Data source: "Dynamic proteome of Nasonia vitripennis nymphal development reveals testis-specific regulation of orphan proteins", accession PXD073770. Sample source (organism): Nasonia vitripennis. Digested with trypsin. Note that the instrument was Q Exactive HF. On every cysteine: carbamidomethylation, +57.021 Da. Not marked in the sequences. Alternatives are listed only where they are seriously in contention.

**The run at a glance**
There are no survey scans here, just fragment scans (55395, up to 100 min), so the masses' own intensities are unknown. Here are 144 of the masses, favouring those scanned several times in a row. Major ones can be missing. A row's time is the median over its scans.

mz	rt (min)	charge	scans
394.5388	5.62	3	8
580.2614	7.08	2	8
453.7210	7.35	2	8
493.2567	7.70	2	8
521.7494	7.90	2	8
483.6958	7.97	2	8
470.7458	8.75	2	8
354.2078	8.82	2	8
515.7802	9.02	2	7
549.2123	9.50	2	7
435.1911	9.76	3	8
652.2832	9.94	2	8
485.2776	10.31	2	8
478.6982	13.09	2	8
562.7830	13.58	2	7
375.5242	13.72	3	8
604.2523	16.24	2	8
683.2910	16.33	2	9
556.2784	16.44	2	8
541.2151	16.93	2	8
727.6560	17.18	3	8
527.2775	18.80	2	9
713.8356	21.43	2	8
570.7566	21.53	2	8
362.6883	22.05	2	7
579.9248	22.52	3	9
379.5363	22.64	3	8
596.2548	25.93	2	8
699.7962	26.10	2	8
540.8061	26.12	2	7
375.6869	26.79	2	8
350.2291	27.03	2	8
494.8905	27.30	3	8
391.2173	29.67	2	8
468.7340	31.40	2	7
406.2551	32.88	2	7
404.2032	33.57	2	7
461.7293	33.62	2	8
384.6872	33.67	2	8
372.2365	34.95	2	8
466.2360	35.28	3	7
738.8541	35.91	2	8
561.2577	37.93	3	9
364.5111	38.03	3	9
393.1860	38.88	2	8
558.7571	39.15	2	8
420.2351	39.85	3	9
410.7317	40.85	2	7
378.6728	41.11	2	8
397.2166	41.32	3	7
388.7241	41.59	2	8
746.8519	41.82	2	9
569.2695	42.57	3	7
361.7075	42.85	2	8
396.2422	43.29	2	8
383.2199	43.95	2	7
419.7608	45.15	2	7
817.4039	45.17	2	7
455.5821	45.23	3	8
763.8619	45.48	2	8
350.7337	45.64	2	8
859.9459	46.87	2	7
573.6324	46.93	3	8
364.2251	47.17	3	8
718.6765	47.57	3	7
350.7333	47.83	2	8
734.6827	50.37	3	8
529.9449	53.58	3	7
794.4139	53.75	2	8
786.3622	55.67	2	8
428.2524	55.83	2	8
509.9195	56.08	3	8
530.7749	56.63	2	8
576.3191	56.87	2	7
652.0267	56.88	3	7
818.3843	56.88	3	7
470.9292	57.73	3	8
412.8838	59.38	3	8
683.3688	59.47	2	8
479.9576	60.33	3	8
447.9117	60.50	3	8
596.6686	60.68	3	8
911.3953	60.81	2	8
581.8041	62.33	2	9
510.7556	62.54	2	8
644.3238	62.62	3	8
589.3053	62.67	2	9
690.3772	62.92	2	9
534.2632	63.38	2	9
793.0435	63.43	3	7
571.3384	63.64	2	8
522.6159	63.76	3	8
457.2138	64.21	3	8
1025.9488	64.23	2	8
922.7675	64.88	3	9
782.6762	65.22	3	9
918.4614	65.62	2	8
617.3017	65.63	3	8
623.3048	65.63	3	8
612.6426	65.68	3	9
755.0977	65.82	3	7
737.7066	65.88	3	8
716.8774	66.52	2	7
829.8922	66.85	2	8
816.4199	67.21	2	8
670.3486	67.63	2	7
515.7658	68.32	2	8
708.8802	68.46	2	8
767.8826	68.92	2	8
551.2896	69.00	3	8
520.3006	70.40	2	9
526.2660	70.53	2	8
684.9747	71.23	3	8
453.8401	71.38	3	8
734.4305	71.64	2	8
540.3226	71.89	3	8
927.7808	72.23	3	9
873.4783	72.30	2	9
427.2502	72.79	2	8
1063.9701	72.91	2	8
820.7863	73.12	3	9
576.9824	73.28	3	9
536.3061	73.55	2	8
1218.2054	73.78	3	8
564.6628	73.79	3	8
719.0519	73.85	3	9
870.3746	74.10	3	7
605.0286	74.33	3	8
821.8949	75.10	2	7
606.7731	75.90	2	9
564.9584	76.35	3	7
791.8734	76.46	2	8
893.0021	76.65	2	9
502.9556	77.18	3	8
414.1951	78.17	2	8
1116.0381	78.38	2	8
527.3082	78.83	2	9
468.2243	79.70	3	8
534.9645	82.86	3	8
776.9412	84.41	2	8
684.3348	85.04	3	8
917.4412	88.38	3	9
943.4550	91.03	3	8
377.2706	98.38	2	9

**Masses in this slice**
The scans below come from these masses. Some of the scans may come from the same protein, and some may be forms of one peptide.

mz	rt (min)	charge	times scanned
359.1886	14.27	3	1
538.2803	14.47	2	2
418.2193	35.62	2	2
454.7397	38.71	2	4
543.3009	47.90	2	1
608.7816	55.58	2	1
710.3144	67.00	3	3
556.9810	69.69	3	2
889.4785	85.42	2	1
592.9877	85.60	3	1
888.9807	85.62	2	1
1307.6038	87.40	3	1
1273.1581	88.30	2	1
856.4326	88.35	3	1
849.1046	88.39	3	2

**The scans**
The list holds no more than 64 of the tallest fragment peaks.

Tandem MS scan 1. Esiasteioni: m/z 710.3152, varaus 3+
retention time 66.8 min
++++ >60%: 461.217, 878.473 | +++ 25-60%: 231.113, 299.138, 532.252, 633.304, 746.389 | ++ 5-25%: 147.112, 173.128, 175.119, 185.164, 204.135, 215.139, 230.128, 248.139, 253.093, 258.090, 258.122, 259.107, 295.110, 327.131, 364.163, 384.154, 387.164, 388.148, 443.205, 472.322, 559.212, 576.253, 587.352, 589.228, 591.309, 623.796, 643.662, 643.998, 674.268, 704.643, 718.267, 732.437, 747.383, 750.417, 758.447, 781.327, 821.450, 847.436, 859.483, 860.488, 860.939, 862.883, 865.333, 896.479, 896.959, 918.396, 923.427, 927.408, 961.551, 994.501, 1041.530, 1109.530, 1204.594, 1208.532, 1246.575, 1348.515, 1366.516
Possible peptides:
* QFESDEFHDFTLTAPCGK	near certain, 99%
Source protein: Uncharacterized protein (A0A7M7IPT6)
Marked peaks: 147.112 [y1 +K], 204.135 [y2 +G], 364.163 [y3 +C], 461.217 [y4 +P], 231.113 [y4(2+)], 532.252 [y5 +A], 633.304 [y6 +T], 746.389 [y7 +L], 847.436 [y8 +T], 994.501 [y9 +F], 1109.530 [y10 +D], 1246.575 [y11 +H], 623.796 [y11(2+)], 862.883 [y15(2+)], 927.408 [y16(2+) +E], 443.205 [y4-H2O], 918.396 [y16-H2O(2+)], 258.122 [b2-H2O], 259.107 [b2-NH3], 387.164 [b3-H2O], 388.148 [b3-NH3], 589.228 [b5-H2O], 718.267 [b6-H2O], 865.333 [b7-H2O], 559.212 [b9-H2O(2+)], 1366.516 [b11-NH3], 248.139 [a2], 704.643 [p-NH3(3+)], 215.139 [internal TL], 253.093 [internal HD], 258.090 [internal PC]

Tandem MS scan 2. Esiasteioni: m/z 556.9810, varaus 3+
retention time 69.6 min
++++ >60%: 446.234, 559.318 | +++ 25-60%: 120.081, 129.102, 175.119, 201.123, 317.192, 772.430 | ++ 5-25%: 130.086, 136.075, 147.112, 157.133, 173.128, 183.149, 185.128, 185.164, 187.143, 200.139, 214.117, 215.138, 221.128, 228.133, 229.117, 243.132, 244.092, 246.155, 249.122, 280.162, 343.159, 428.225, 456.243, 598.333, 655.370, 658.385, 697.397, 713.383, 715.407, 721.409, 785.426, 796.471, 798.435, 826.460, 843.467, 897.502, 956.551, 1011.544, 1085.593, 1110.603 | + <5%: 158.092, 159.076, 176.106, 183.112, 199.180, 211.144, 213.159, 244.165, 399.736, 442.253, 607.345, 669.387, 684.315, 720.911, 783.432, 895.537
Possible peptides:
* VENLKELAGGVLEAAR	near certain, 99%
Source protein: Uncharacterized protein (A0A7M7IPT6)
Marked peaks: 175.119 [y1 +R], 246.155 [y2 +A], 317.192 [y3 +A], 446.234 [y4 +E], 559.318 [y5 +L], 280.162 [y5(2+)], 658.385 [y6 +V], 715.407 [y7 +G], 772.430 [y8 +G], 843.467 [y9 +A], 956.551 [y10 +L], 1085.593 [y11 +E], 607.345 [y12(2+) +K], 720.911 [y14(2+) +NL], 785.426 [y15(2+) +E], 229.117 [b2 +VE], 343.159 [b3 +N], 456.243 [b4 +L], 713.383 [b6 +KE], 826.460 [b7 +L], 897.502 [b8 +A], 1011.544 [b10 +GG], 1110.603 [b11 +V], 158.092 [y1-NH3], 428.225 [y4-H2O], 697.397 [y7-H2O], 655.370 [y13-NH3(2+)], 201.123 [a2], 157.133 [internal LA-CO], 185.128 [internal LA], 185.164 [internal VL-CO], 200.139 [internal NL-CO], 213.159 [internal VL], 214.117 [internal GGV], 215.138 [internal EL-CO], 228.133 [internal NL], 243.132 [internal EL], 244.092 [internal EN], 721.409 [y14(2+) isotope]

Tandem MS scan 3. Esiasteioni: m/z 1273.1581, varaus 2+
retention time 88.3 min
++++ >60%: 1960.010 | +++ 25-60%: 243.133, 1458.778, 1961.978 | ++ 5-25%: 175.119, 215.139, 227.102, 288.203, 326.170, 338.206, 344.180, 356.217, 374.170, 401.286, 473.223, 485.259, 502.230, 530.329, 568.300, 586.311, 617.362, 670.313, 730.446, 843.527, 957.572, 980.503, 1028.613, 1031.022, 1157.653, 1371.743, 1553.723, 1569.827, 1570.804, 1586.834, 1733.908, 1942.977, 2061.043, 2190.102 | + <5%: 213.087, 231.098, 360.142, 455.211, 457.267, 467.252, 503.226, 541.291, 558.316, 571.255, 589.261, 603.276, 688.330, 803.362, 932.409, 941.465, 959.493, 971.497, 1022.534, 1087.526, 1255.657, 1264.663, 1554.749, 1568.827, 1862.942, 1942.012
Possible peptides:
* EIIETPEFQSVDEANLLSEIIR	near certain, 99%
Source protein: Uncharacterized protein (A0A7M7IPT6)
Marked peaks: 175.119 [y1 +R], 288.203 [y2 +I], 401.286 [y3 +I], 530.329 [y4 +E], 617.362 [y5 +S], 730.446 [y6 +L], 843.527 [y7 +L], 957.572 [y8 +N], 1028.613 [y9 +A], 1157.653 [y10 +E], 1371.743 [y12 +VD], 1458.778 [y13 +S], 1586.834 [y14 +Q], 1733.908 [y15 +F], 1862.942 [y16 +E], 1960.010 [y17 +P], 980.503 [y17(2+)], 2061.043 [y18 +T], 1031.022 [y18(2+)], 2190.102 [y19 +E], 243.133 [b2 +EI], 356.217 [b3 +I], 485.259 [b4 +E], 586.311 [b5 +T], 1087.526 [b9], 1255.657 [y11-NH3], 1568.827 [y14-H2O], 1942.977 [y17-NH3], 971.497 [y17-H2O(2+)], 338.206 [b3-H2O], 467.252 [b4-H2O], 568.300 [b5-H2O], 941.465 [b8-H2O], 215.139 [a2], 457.267 [a4], 558.316 [a5], 213.087 [internal ET-H2O], 227.102 [internal PE], 231.098 [internal ET], 326.170 [internal IET-H2O], 344.180 [internal IET], 374.170 [internal PEF], 502.230 [internal PEFQ], 589.261 [internal PEFQS], 688.330 [internal PEFQSV]

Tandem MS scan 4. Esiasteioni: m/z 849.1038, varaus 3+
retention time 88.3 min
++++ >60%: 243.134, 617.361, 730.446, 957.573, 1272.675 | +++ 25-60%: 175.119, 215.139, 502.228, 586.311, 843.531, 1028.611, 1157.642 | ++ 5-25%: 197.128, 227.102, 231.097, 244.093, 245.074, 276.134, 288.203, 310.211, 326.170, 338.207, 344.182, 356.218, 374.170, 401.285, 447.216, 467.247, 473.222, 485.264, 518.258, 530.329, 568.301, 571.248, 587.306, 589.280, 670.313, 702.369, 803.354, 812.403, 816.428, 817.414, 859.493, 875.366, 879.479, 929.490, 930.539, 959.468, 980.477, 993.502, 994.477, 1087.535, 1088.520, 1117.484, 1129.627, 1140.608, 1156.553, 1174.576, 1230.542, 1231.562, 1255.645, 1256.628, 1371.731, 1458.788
Same neutral mass as scan 3, at another charge and at about the same time. Shared peaks include scan 3's y5, y6, y7, y8, y9, y10, y12 and y13.
Possible peptides:
* EIIETPEFQSVDEANLLSEIIR	near certain, 99%
Source protein: Uncharacterized protein (A0A7M7IPT6)
Marked peaks: 175.119 [y1 +R], 288.203 [y2 +I], 401.285 [y3 +I], 530.329 [y4 +E], 617.361 [y5 +S], 730.446 [y6 +L], 843.531 [y7 +L], 957.573 [y8 +N], 1028.611 [y9 +A], 1157.642 [y10 +E], 1272.675 [y11 +D], 1371.731 [y12 +V], 1458.788 [y13 +S], 243.134 [b2 +EI], 356.218 [b3 +I], 485.264 [b4 +E], 586.311 [b5 +T], 812.403 [b7 +PE], 959.468 [b8 +F], 1087.535 [b9 +Q], 1174.576 [b10 +S], 338.207 [b3-H2O], 467.247 [b4-H2O], 568.301 [b5-H2O], 1156.553 [b10-H2O], 215.139 [a2], 227.102 [internal PE], 231.097 [internal ET], 245.074 [internal DE], 276.134 [internal FQ], 326.170 [internal IET-H2O], 344.182 [internal IET], 374.170 [internal PEF], 502.228 [internal PEFQ]

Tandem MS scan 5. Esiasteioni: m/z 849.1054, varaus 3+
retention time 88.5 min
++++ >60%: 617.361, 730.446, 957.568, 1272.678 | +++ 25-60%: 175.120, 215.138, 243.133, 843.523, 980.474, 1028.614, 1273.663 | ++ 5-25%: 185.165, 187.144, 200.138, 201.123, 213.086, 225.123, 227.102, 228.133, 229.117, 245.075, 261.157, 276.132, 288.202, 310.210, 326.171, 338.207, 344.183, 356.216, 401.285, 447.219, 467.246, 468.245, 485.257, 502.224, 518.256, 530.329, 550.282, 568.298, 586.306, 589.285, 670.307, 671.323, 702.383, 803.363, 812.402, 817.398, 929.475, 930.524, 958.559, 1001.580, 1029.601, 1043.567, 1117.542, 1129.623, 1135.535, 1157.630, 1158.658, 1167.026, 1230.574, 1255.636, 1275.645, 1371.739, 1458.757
Same precursor as scan 4 and at about the same time. The peaks in common include scan 4's y6, y7, y8, y9, y10, y11, y12 and y13.
Possible peptides:
* EIIETPEFQSVDEANLLSEIIR	near certain, 99%
Source protein: Uncharacterized protein (A0A7M7IPT6)
Marked peaks: 175.120 [y1 +R], 288.202 [y2 +I], 401.285 [y3 +I], 530.329 [y4 +E], 617.361 [y5 +S], 730.446 [y6 +L], 843.523 [y7 +L], 957.568 [y8 +N], 1028.614 [y9 +A], 1157.630 [y10 +E], 1272.678 [y11 +D], 1371.739 [y12 +V], 1458.757 [y13 +S], 243.133 [b2 +EI], 356.216 [b3 +I], 485.257 [b4 +E], 586.306 [b5 +T], 812.402 [b7 +PE], 225.123 [b2-H2O], 338.207 [b3-H2O], 467.246 [b4-H2O], 568.298 [b5-H2O], 1255.636 [b11-H2O], 215.138 [a2], 200.138 [internal NL-CO], 201.123 [internal LS], 227.102 [internal PE], 228.133 [internal NL], 245.075 [internal DE], 276.132 [internal FQ], 502.224 [internal PEFQ]

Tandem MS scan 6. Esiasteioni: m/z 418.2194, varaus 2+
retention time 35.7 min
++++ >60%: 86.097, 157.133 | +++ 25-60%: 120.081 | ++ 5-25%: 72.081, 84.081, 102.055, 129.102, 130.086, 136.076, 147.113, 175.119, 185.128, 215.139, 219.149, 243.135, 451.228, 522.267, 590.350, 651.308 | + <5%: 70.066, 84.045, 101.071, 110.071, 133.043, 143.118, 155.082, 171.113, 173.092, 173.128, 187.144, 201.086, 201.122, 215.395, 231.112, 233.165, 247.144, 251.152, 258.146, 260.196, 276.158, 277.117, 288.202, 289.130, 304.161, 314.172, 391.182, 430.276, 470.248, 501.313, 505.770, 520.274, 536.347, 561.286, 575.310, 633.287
Possible peptides:
* ALEAFER	near certain, 99%
Source protein: Uncharacterized protein (A0A7M7IPT6)
Marked peaks: 175.119 [y1 +R], 304.161 [y2 +E], 451.228 [y3 +F], 522.267 [y4 +A], 651.308 [y5 +E], 185.128 [b2 +AL], 314.172 [b3 +E], 157.133 [a2], 173.092 [internal EA-CO], 201.086 [internal EA], 215.139 [internal LE-CO], 243.135 [internal LE], 277.117 [internal FE], 84.045 [imm E-H2O], 86.097 [imm L/I], 102.055 [imm E], 120.081 [imm F]

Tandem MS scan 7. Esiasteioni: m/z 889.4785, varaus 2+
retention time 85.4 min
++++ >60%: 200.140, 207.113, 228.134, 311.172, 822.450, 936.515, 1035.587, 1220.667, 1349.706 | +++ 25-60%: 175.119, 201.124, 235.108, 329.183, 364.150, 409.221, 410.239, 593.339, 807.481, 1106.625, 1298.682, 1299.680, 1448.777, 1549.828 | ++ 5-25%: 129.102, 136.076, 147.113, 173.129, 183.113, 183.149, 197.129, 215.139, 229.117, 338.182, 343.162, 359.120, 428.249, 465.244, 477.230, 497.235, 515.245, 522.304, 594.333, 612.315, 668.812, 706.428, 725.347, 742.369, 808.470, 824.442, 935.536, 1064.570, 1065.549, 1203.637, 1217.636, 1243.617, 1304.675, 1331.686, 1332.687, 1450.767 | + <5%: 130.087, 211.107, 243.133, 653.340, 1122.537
Possible peptides:
* NLTVENAVETLALAYR as its M+1 isotope	near certain, 99%
Source protein: Uncharacterized protein (A0A7M7IPT6)
Marked peaks: 175.119 [y1 +R], 338.182 [y2 +Y], 409.221 [y3 +A], 522.304 [y4 +L], 593.339 [y5 +A], 706.428 [y6 +L], 807.481 [y7 +T], 936.515 [y8 +E], 1035.587 [y9 +V], 1106.625 [y10 +A], 1220.667 [y11 +N], 1349.706 [y12 +E], 1448.777 [y13 +V], 1549.828 [y14 +T], 228.134 [b2 +NL], 329.183 [b3 +T], 428.249 [b4 +V], 742.369 [b7 +ENA], 1203.637 [y11-NH3], 1331.686 [y12-H2O], 1332.687 [y12-NH3], 211.107 [b2-NH3], 311.172 [b3-H2O], 410.239 [b4-H2O], 725.347 [b7-NH3], 200.140 [a2], 173.129 [internal TV-CO], 183.113 [internal TV-H2O], 197.129 [internal LT-H2O], 201.124 [internal TV], 207.113 [internal AY-CO], 215.139 [internal LT], 229.117 [internal VE], 235.108 [internal AY], 343.162 [internal VEN], 136.076 [imm Y]

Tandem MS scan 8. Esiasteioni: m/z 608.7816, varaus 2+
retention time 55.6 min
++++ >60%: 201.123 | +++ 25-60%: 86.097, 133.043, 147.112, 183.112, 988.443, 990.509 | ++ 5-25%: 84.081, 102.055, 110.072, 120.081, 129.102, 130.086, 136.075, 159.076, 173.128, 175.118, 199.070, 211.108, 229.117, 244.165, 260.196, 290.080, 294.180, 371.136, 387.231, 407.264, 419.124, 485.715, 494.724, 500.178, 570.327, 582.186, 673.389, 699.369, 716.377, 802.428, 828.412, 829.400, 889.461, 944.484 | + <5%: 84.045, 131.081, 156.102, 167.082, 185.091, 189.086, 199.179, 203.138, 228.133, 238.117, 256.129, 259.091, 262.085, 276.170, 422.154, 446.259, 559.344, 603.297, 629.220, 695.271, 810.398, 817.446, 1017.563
Possible peptides:
* EVCEEYLFK	near certain, 99%
Source protein: Uncharacterized protein (A0A7M7IPT6)
Marked peaks: 147.112 [y1 +K], 294.180 [y2 +F], 407.264 [y3 +L], 570.327 [y4 +Y], 699.369 [y5 +E], 828.412 [y6 +E], 988.443 [y7 +C], 494.724 [y7(2+)], 229.117 [b2 +EV], 129.102 [y1-H2O], 130.086 [y1-NH3], 276.170 [y2-H2O], 810.398 [y6-H2O], 485.715 [y7-H2O(2+)], 211.108 [b2-H2O], 371.136 [b3-H2O], 500.178 [b4-H2O], 629.220 [b5-H2O], 102.055 [a1], 201.123 [a2], 259.091 [internal EE], 262.085 [internal CE-CO], 290.080 [internal CE], 419.124 [internal CEE], 422.154 [internal EEY], 582.186 [internal CEEY], 84.045 [imm E-H2O], 84.081 [imm K-NH3], 86.097 [imm L/I], 120.081 [imm F], 133.043 [imm C(cam)], 136.075 [imm Y]

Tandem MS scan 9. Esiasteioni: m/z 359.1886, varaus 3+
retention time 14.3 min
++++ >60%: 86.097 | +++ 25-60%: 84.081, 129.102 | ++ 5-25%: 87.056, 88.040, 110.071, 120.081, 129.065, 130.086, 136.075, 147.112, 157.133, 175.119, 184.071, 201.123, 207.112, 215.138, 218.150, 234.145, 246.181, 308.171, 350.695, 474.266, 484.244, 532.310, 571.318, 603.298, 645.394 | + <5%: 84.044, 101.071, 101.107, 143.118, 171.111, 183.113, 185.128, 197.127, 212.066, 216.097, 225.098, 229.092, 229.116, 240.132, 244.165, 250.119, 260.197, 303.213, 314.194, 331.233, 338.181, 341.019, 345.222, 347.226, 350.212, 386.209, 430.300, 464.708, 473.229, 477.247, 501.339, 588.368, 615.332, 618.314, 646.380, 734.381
Possible peptides:
* INNYSHISK	near certain, 99%
Source protein: Uncharacterized protein (A0A7M7IPT6)
Marked peaks: 147.112 [y1 +K], 234.145 [y2 +S], 347.226 [y3 +I], 571.318 [y5 +SH], 734.381 [y6 +Y], 129.102 [y1-H2O], 130.086 [y1-NH3], 338.181 [internal SHI], 84.081 [imm K-NH3], 86.097 [imm L/I], 87.056 [imm N], 101.107 [imm K], 110.071 [imm H], 136.075 [imm Y]

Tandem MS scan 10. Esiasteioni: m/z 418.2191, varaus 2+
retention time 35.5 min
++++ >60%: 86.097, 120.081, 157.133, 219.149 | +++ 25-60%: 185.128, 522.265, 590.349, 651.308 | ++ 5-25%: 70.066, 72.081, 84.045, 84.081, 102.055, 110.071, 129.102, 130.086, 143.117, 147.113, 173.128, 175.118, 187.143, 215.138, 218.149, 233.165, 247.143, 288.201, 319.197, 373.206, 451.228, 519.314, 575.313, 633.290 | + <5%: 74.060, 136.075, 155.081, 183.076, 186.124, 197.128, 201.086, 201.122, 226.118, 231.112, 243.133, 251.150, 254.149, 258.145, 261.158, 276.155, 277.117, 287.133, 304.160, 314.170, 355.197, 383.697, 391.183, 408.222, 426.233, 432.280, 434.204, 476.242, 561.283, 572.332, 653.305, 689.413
The same precursor as scan 6 and at about the same time. Shared peaks include scan 6's b2, b3, y1, y2, y3, y4 and y5.
Possible peptides:
* ALEAFER	near certain, 99%
Source protein: Uncharacterized protein (A0A7M7IPT6)
Marked peaks: 175.118 [y1 +R], 304.160 [y2 +E], 451.228 [y3 +F], 522.265 [y4 +A], 651.308 [y5 +E], 185.128 [b2 +AL], 314.170 [b3 +E], 287.133 [y2-NH3], 434.204 [y3-NH3], 157.133 [a2], 183.076 [internal EA-H2O], 201.086 [internal EA], 215.138 [internal LE-CO], 243.133 [internal LE], 277.117 [internal FE], 84.045 [imm E-H2O], 86.097 [imm L/I], 102.055 [imm E], 120.081 [imm F]

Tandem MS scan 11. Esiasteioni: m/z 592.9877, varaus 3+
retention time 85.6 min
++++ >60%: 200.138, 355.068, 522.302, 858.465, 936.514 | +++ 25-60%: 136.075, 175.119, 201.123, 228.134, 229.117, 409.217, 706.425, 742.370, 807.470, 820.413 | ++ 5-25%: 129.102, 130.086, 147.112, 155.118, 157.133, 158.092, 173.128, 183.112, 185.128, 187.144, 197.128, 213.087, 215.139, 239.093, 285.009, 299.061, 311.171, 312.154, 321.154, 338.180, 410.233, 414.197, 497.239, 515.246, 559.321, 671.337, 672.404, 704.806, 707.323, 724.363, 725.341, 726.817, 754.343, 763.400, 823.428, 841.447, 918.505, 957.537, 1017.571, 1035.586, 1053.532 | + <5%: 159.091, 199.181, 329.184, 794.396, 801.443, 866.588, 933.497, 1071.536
Possible peptides:
* NLTVENAVETLALAYR	near certain, 99%
Source protein: Uncharacterized protein (A0A7M7IPT6)
Marked peaks: 175.119 [y1 +R], 338.180 [y2 +Y], 409.217 [y3 +A], 522.302 [y4 +L], 706.425 [y6 +LA], 807.470 [y7 +T], 936.514 [y8 +E], 1035.586 [y9 +V], 228.134 [b2 +NL], 329.184 [b3 +T], 671.337 [b6 +VEN], 742.370 [b7 +A], 841.447 [b8 +V], 1071.536 [b10 +ET], 158.092 [y1-NH3], 321.154 [y2-NH3], 918.505 [y8-H2O], 1017.571 [y9-H2O], 311.171 [b3-H2O], 312.154 [b3-NH3], 410.233 [b4-H2O], 724.363 [b7-H2O], 725.341 [b7-NH3], 823.428 [b8-H2O], 1053.532 [b10-H2O], 200.138 [a2], 157.133 [internal LA-CO], 173.128 [internal TV-CO], 183.112 [internal TV-H2O], 185.128 [internal LA], 187.144 [internal LT-CO], 197.128 [internal LT-H2O], 201.123 [internal TV], 215.139 [internal LT], 229.117 [internal VE], 414.197 [internal VENA], 136.075 [imm Y]

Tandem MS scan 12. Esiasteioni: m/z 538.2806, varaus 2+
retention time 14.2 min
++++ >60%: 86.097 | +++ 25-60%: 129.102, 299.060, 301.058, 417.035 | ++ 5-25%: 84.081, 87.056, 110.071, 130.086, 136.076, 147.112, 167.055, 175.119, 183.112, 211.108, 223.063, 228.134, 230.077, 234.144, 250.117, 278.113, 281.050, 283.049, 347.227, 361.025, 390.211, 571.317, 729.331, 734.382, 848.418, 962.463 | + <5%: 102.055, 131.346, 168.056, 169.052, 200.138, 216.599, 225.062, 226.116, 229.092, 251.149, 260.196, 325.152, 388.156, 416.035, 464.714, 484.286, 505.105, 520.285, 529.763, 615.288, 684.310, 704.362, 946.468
The same neutral mass as scan 9, at another charge and at about the same time. Shared peaks include scan 9's y1, y2, y3, y5 and y6.
Possible peptides:
* INNYSHISK	near certain, 99%
Source protein: Uncharacterized protein (A0A7M7IPT6)
Marked peaks: 147.112 [y1 +K], 234.144 [y2 +S], 347.227 [y3 +I], 484.286 [y4 +H], 571.317 [y5 +S], 734.382 [y6 +Y], 848.418 [y7 +N], 962.463 [y8 +N], 228.134 [b2 +IN], 729.331 [b6], 129.102 [y1-H2O], 130.086 [y1-NH3], 211.108 [b2-NH3], 325.152 [b3-NH3], 200.138 [a2], 529.763 [p-NH3(2+)], 229.092 [internal NN], 250.117 [internal NY-CO], 251.149 [internal HI], 278.113 [internal NY], 84.081 [imm K-NH3], 86.097 [imm L/I], 87.056 [imm N], 110.071 [imm H], 136.076 [imm Y]

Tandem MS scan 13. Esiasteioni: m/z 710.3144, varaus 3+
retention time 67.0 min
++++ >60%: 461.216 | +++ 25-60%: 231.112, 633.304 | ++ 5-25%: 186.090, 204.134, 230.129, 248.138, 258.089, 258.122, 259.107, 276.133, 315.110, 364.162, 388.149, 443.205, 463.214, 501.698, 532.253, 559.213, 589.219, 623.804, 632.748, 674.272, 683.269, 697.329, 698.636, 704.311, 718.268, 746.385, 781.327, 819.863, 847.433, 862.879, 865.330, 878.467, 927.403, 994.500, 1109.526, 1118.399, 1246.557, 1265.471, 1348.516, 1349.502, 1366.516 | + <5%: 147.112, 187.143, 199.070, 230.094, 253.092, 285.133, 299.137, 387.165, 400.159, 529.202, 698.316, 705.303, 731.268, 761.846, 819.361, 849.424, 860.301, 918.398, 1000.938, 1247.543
The same precursor as scan 1 and at about the same time. Recurring here: scan 1's y6, y7, y8, y9, y10, y11(2+), y15(2+) and y16(2+).
Possible peptides:
* QFESDEFHDFTLTAPCGK	near certain, 99%
Source protein: Uncharacterized protein (A0A7M7IPT6)
Marked peaks: 147.112 [y1 +K], 204.134 [y2 +G], 364.162 [y3 +C], 461.216 [y4 +P], 231.112 [y4(2+)], 532.253 [y5 +A], 633.304 [y6 +T], 746.385 [y7 +L], 847.433 [y8 +T], 994.500 [y9 +F], 1109.526 [y10 +D], 623.804 [y11(2+) +H], 697.329 [y12(2+) +F], 761.846 [y13(2+) +E], 819.361 [y14(2+) +D], 862.879 [y15(2+) +S], 927.403 [y16(2+) +E], 1000.938 [y17(2+) +F], 276.133 [b2 +QF], 443.205 [y4-H2O], 918.398 [y16-H2O(2+)], 258.122 [b2-H2O], 259.107 [b2-NH3], 387.165 [b3-H2O], 388.149 [b3-NH3], 589.219 [b5-H2O], 718.268 [b6-H2O], 865.330 [b7-H2O], 501.698 [b8-H2O(2+)], 1118.399 [b9-NH3], 559.213 [b9-H2O(2+)], 1265.471 [b10-NH3], 632.748 [b10-H2O(2+)], 1366.516 [b11-NH3], 683.269 [b11-H2O(2+)], 248.138 [a2], 704.311 [p-H2O(3+)], 230.094 [internal PC-CO], 253.092 [internal HD], 258.089 [internal PC], 285.133 [internal FH], 315.110 [internal PCG], 400.159 [internal FHD], 529.202 [internal DEFH], 819.863 [y14(2+) isotope]

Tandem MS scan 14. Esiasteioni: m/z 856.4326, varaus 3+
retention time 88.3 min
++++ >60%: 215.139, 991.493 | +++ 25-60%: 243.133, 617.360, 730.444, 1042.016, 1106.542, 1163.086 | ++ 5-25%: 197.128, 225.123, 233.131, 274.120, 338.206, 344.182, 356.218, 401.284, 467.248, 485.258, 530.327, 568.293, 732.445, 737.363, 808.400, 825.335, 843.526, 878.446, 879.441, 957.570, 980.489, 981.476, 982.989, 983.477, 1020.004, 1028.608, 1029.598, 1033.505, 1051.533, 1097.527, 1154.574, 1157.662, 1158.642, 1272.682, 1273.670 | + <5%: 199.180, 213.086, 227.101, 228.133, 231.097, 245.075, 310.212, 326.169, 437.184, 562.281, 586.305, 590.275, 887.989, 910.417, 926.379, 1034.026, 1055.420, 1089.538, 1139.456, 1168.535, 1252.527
Relative to scan 3, the neutral mass is about 21.97 Da heavier. Shared peaks include that scan's y3, y4, y5, y6, y7, y8, y9 and y10. Shifted by that mass, divided by the ion's charge: that scan's y17(2+) to 991.493, y18(2+) to 1042.016.
Possible peptides:
* EIIETPEFQSVDEANLLSEIIR, carrying a sodium ion in place of a proton (+21.982 Da) at an undetermined site	very likely, 90%
Source protein: Uncharacterized protein (A0A7M7IPT6)
Marked peaks: 401.284 [y3 +IIR], 530.327 [y4 +E], 617.360 [y5 +S], 730.444 [y6 +L], 843.526 [y7 +L], 957.570 [y8 +N], 1028.608 [y9 +A], 1157.662 [y10 +E], 878.446 [y15(2+)], 991.493 [y17(2+) +PE], 1042.016 [y18(2+) +T], 1106.542 [y19(2+) +E], 1163.086 [y20(2+) +I], 243.133 [b2 +EI], 356.218 [b3 +I], 485.258 [b4 +E], 586.305 [b5 +T], 982.989 [y17-NH3(2+)], 1033.505 [y18-NH3(2+)], 1097.527 [y19-H2O(2+)], 1154.574 [y20-NH3(2+)], 225.123 [b2-H2O], 338.206 [b3-H2O], 467.248 [b4-H2O], 568.293 [b5-H2O], 215.139 [a2], 213.086 [internal ET-H2O], 227.101 [internal PE], 228.133 [internal NL], 231.097 [internal ET], 326.169 [internal IET-H2O], 344.182 [internal IET]

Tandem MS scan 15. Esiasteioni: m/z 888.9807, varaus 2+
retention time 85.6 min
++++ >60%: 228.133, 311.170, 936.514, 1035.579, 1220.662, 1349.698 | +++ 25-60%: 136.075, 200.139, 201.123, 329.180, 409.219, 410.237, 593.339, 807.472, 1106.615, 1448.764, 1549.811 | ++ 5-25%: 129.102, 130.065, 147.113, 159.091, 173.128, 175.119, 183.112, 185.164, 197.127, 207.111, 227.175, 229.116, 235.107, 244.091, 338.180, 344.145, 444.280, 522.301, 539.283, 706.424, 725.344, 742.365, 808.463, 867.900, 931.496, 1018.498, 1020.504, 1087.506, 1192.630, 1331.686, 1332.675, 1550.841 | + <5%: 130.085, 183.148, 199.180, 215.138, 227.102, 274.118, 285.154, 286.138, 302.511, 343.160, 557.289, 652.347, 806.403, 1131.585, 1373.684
Same neutral mass as scan 11, in a different charge state and at about the same time. The peaks in common include scan 11's y1, y2, y3, y4, y6, y7, y8 and y9.
Possible peptides:
* NLTVENAVETLALAYR	near certain, 99%
Source protein: Uncharacterized protein (A0A7M7IPT6)
Marked peaks: 175.119 [y1 +R], 338.180 [y2 +Y], 409.219 [y3 +A], 522.301 [y4 +L], 593.339 [y5 +A], 706.424 [y6 +L], 807.472 [y7 +T], 936.514 [y8 +E], 1035.579 [y9 +V], 1106.615 [y10 +A], 1220.662 [y11 +N], 1349.698 [y12 +E], 1448.764 [y13 +V], 1549.811 [y14 +T], 228.133 [b2 +NL], 329.180 [b3 +T], 557.289 [b5 +VE], 742.365 [b7 +NA], 1331.686 [y12-H2O], 1332.675 [y12-NH3], 311.170 [b3-H2O], 410.237 [b4-H2O], 539.283 [b5-H2O], 725.344 [b7-NH3], 200.139 [a2], 173.128 [internal TV-CO], 183.112 [internal TV-H2O], 197.127 [internal LT-H2O], 201.123 [internal TV], 207.111 [internal AY-CO], 215.138 [internal LT], 229.116 [internal VE], 235.107 [internal AY], 244.091 [internal EN], 285.154 [internal NAV], 343.160 [internal VEN], 136.075 [imm Y]

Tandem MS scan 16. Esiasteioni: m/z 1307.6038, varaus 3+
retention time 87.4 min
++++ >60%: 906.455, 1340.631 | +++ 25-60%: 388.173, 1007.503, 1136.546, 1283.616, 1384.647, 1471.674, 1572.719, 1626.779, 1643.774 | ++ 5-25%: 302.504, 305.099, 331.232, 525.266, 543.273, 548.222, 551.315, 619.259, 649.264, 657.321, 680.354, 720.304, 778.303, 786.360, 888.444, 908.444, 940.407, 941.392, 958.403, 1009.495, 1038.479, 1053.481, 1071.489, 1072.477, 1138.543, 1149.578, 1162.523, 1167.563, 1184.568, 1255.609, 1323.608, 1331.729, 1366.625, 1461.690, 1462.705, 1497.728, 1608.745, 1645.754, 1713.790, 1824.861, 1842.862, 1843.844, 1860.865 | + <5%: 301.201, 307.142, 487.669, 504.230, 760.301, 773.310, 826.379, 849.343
Possible peptides: no confident match

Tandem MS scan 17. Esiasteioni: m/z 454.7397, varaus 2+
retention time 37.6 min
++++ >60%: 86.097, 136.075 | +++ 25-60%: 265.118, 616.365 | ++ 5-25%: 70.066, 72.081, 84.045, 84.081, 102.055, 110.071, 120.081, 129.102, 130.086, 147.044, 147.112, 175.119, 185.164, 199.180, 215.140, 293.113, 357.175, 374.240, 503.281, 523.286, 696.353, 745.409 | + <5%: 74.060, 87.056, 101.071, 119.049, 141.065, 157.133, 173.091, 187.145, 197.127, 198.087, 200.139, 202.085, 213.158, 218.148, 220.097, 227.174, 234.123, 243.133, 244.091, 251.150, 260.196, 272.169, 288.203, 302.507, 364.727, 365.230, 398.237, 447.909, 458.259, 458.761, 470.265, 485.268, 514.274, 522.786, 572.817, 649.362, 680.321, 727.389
Possible peptides:
* YEIENLK	near certain, 99%
Source protein: Uncharacterized protein (A0A7M7IPT6)
Marked peaks: 147.112 [y1 +K], 260.196 [y2 +L], 374.240 [y3 +N], 503.281 [y4 +E], 616.365 [y5 +I], 745.409 [y6 +E], 293.113 [b2 +YE], 129.102 [y1-H2O], 130.086 [y1-NH3], 485.268 [y4-H2O], 727.389 [y6-H2O], 265.118 [a2], 215.140 [internal EI-CO], 243.133 [internal EI], 244.091 [internal EN], 357.175 [internal IEN], 84.045 [imm E-H2O], 84.081 [imm K-NH3], 86.097 [imm L/I], 87.056 [imm N], 102.055 [imm E], 136.075 [imm Y]

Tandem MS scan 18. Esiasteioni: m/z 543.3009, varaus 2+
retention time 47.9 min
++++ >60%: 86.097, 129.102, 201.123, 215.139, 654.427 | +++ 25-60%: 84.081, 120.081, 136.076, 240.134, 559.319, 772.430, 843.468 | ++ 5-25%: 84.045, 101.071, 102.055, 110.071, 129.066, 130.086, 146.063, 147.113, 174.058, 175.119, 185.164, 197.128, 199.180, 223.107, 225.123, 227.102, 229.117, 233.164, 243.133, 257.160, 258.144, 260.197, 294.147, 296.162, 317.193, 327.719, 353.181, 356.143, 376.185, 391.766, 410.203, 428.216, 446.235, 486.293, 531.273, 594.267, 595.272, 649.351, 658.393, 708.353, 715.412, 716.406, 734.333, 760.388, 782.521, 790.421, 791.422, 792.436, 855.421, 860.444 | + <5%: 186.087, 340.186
Relative to scan 2, the neutral mass is about 583.33 Da lighter. The peaks in common include scan 2's y1, y3, y4, y5, y6, y7, y8 and y9. Moved by the same mass: scan 2's b7 to 243.133 (b2 here), b10 to 428.216 (b5 here).
Possible peptides:
* ELAGGVLEAAR	near certain, 99%
Source protein: Uncharacterized protein (A0A7M7IPT6)
Marked peaks: 175.119 [y1 +R], 317.193 [y3 +AA], 446.235 [y4 +E], 559.319 [y5 +L], 658.393 [y6 +V], 715.412 [y7 +G], 772.430 [y8 +G], 843.468 [y9 +A], 243.133 [b2 +EL], 428.216 [b5 +AGG], 225.123 [b2-H2O], 296.162 [b3-H2O], 353.181 [b4-H2O], 410.203 [b5-H2O], 102.055 [a1], 215.139 [a2], 186.087 [internal AGG], 84.045 [imm E-H2O], 86.097 [imm L/I]

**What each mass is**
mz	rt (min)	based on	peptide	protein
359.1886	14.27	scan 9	INNYSHISK	Uncharacterized protein (A0A7M7IPT6)
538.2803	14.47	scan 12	INNYSHISK	Uncharacterized protein (A0A7M7IPT6)
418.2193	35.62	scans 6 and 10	ALEAFER	Uncharacterized protein (A0A7M7IPT6)
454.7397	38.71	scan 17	YEIENLK	Uncharacterized protein (A0A7M7IPT6)
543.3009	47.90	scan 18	ELAGGVLEAAR	Uncharacterized protein (A0A7M7IPT6)
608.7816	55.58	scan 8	EVCEEYLFK	Uncharacterized protein (A0A7M7IPT6)
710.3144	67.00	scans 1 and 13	QFESDEFHDFTLTAPCGK	Uncharacterized protein (A0A7M7IPT6)
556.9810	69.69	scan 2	VENLKELAGGVLEAAR	Uncharacterized protein (A0A7M7IPT6)
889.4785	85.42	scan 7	NLTVENAVETLALAYR as its M+1 isotope	Uncharacterized protein (A0A7M7IPT6)
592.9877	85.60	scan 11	NLTVENAVETLALAYR	Uncharacterized protein (A0A7M7IPT6)
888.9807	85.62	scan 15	NLTVENAVETLALAYR	Uncharacterized protein (A0A7M7IPT6)
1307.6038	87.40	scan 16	unassigned	-
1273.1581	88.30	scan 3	EIIETPEFQSVDEANLLSEIIR	Uncharacterized protein (A0A7M7IPT6)
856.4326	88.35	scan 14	EIIETPEFQSVDEANLLSEIIR + a sodium ion in place of a proton (+21.982 Da) (site open)	Uncharacterized protein (A0A7M7IPT6)
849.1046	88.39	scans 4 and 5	EIIETPEFQSVDEANLLSEIIR	Uncharacterized protein (A0A7M7IPT6)

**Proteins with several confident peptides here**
- Scans 1, 2, 3, 4, 5, 6, 7, 8, 9, 10, 11, 12, 13, 14, 15, 17 and 18: 9 peptides of Uncharacterized protein (A0A7M7IPT6). These scans cover residues 26-34, 171-195, 249-264, 273-304 and 317-338 of its 344 residues.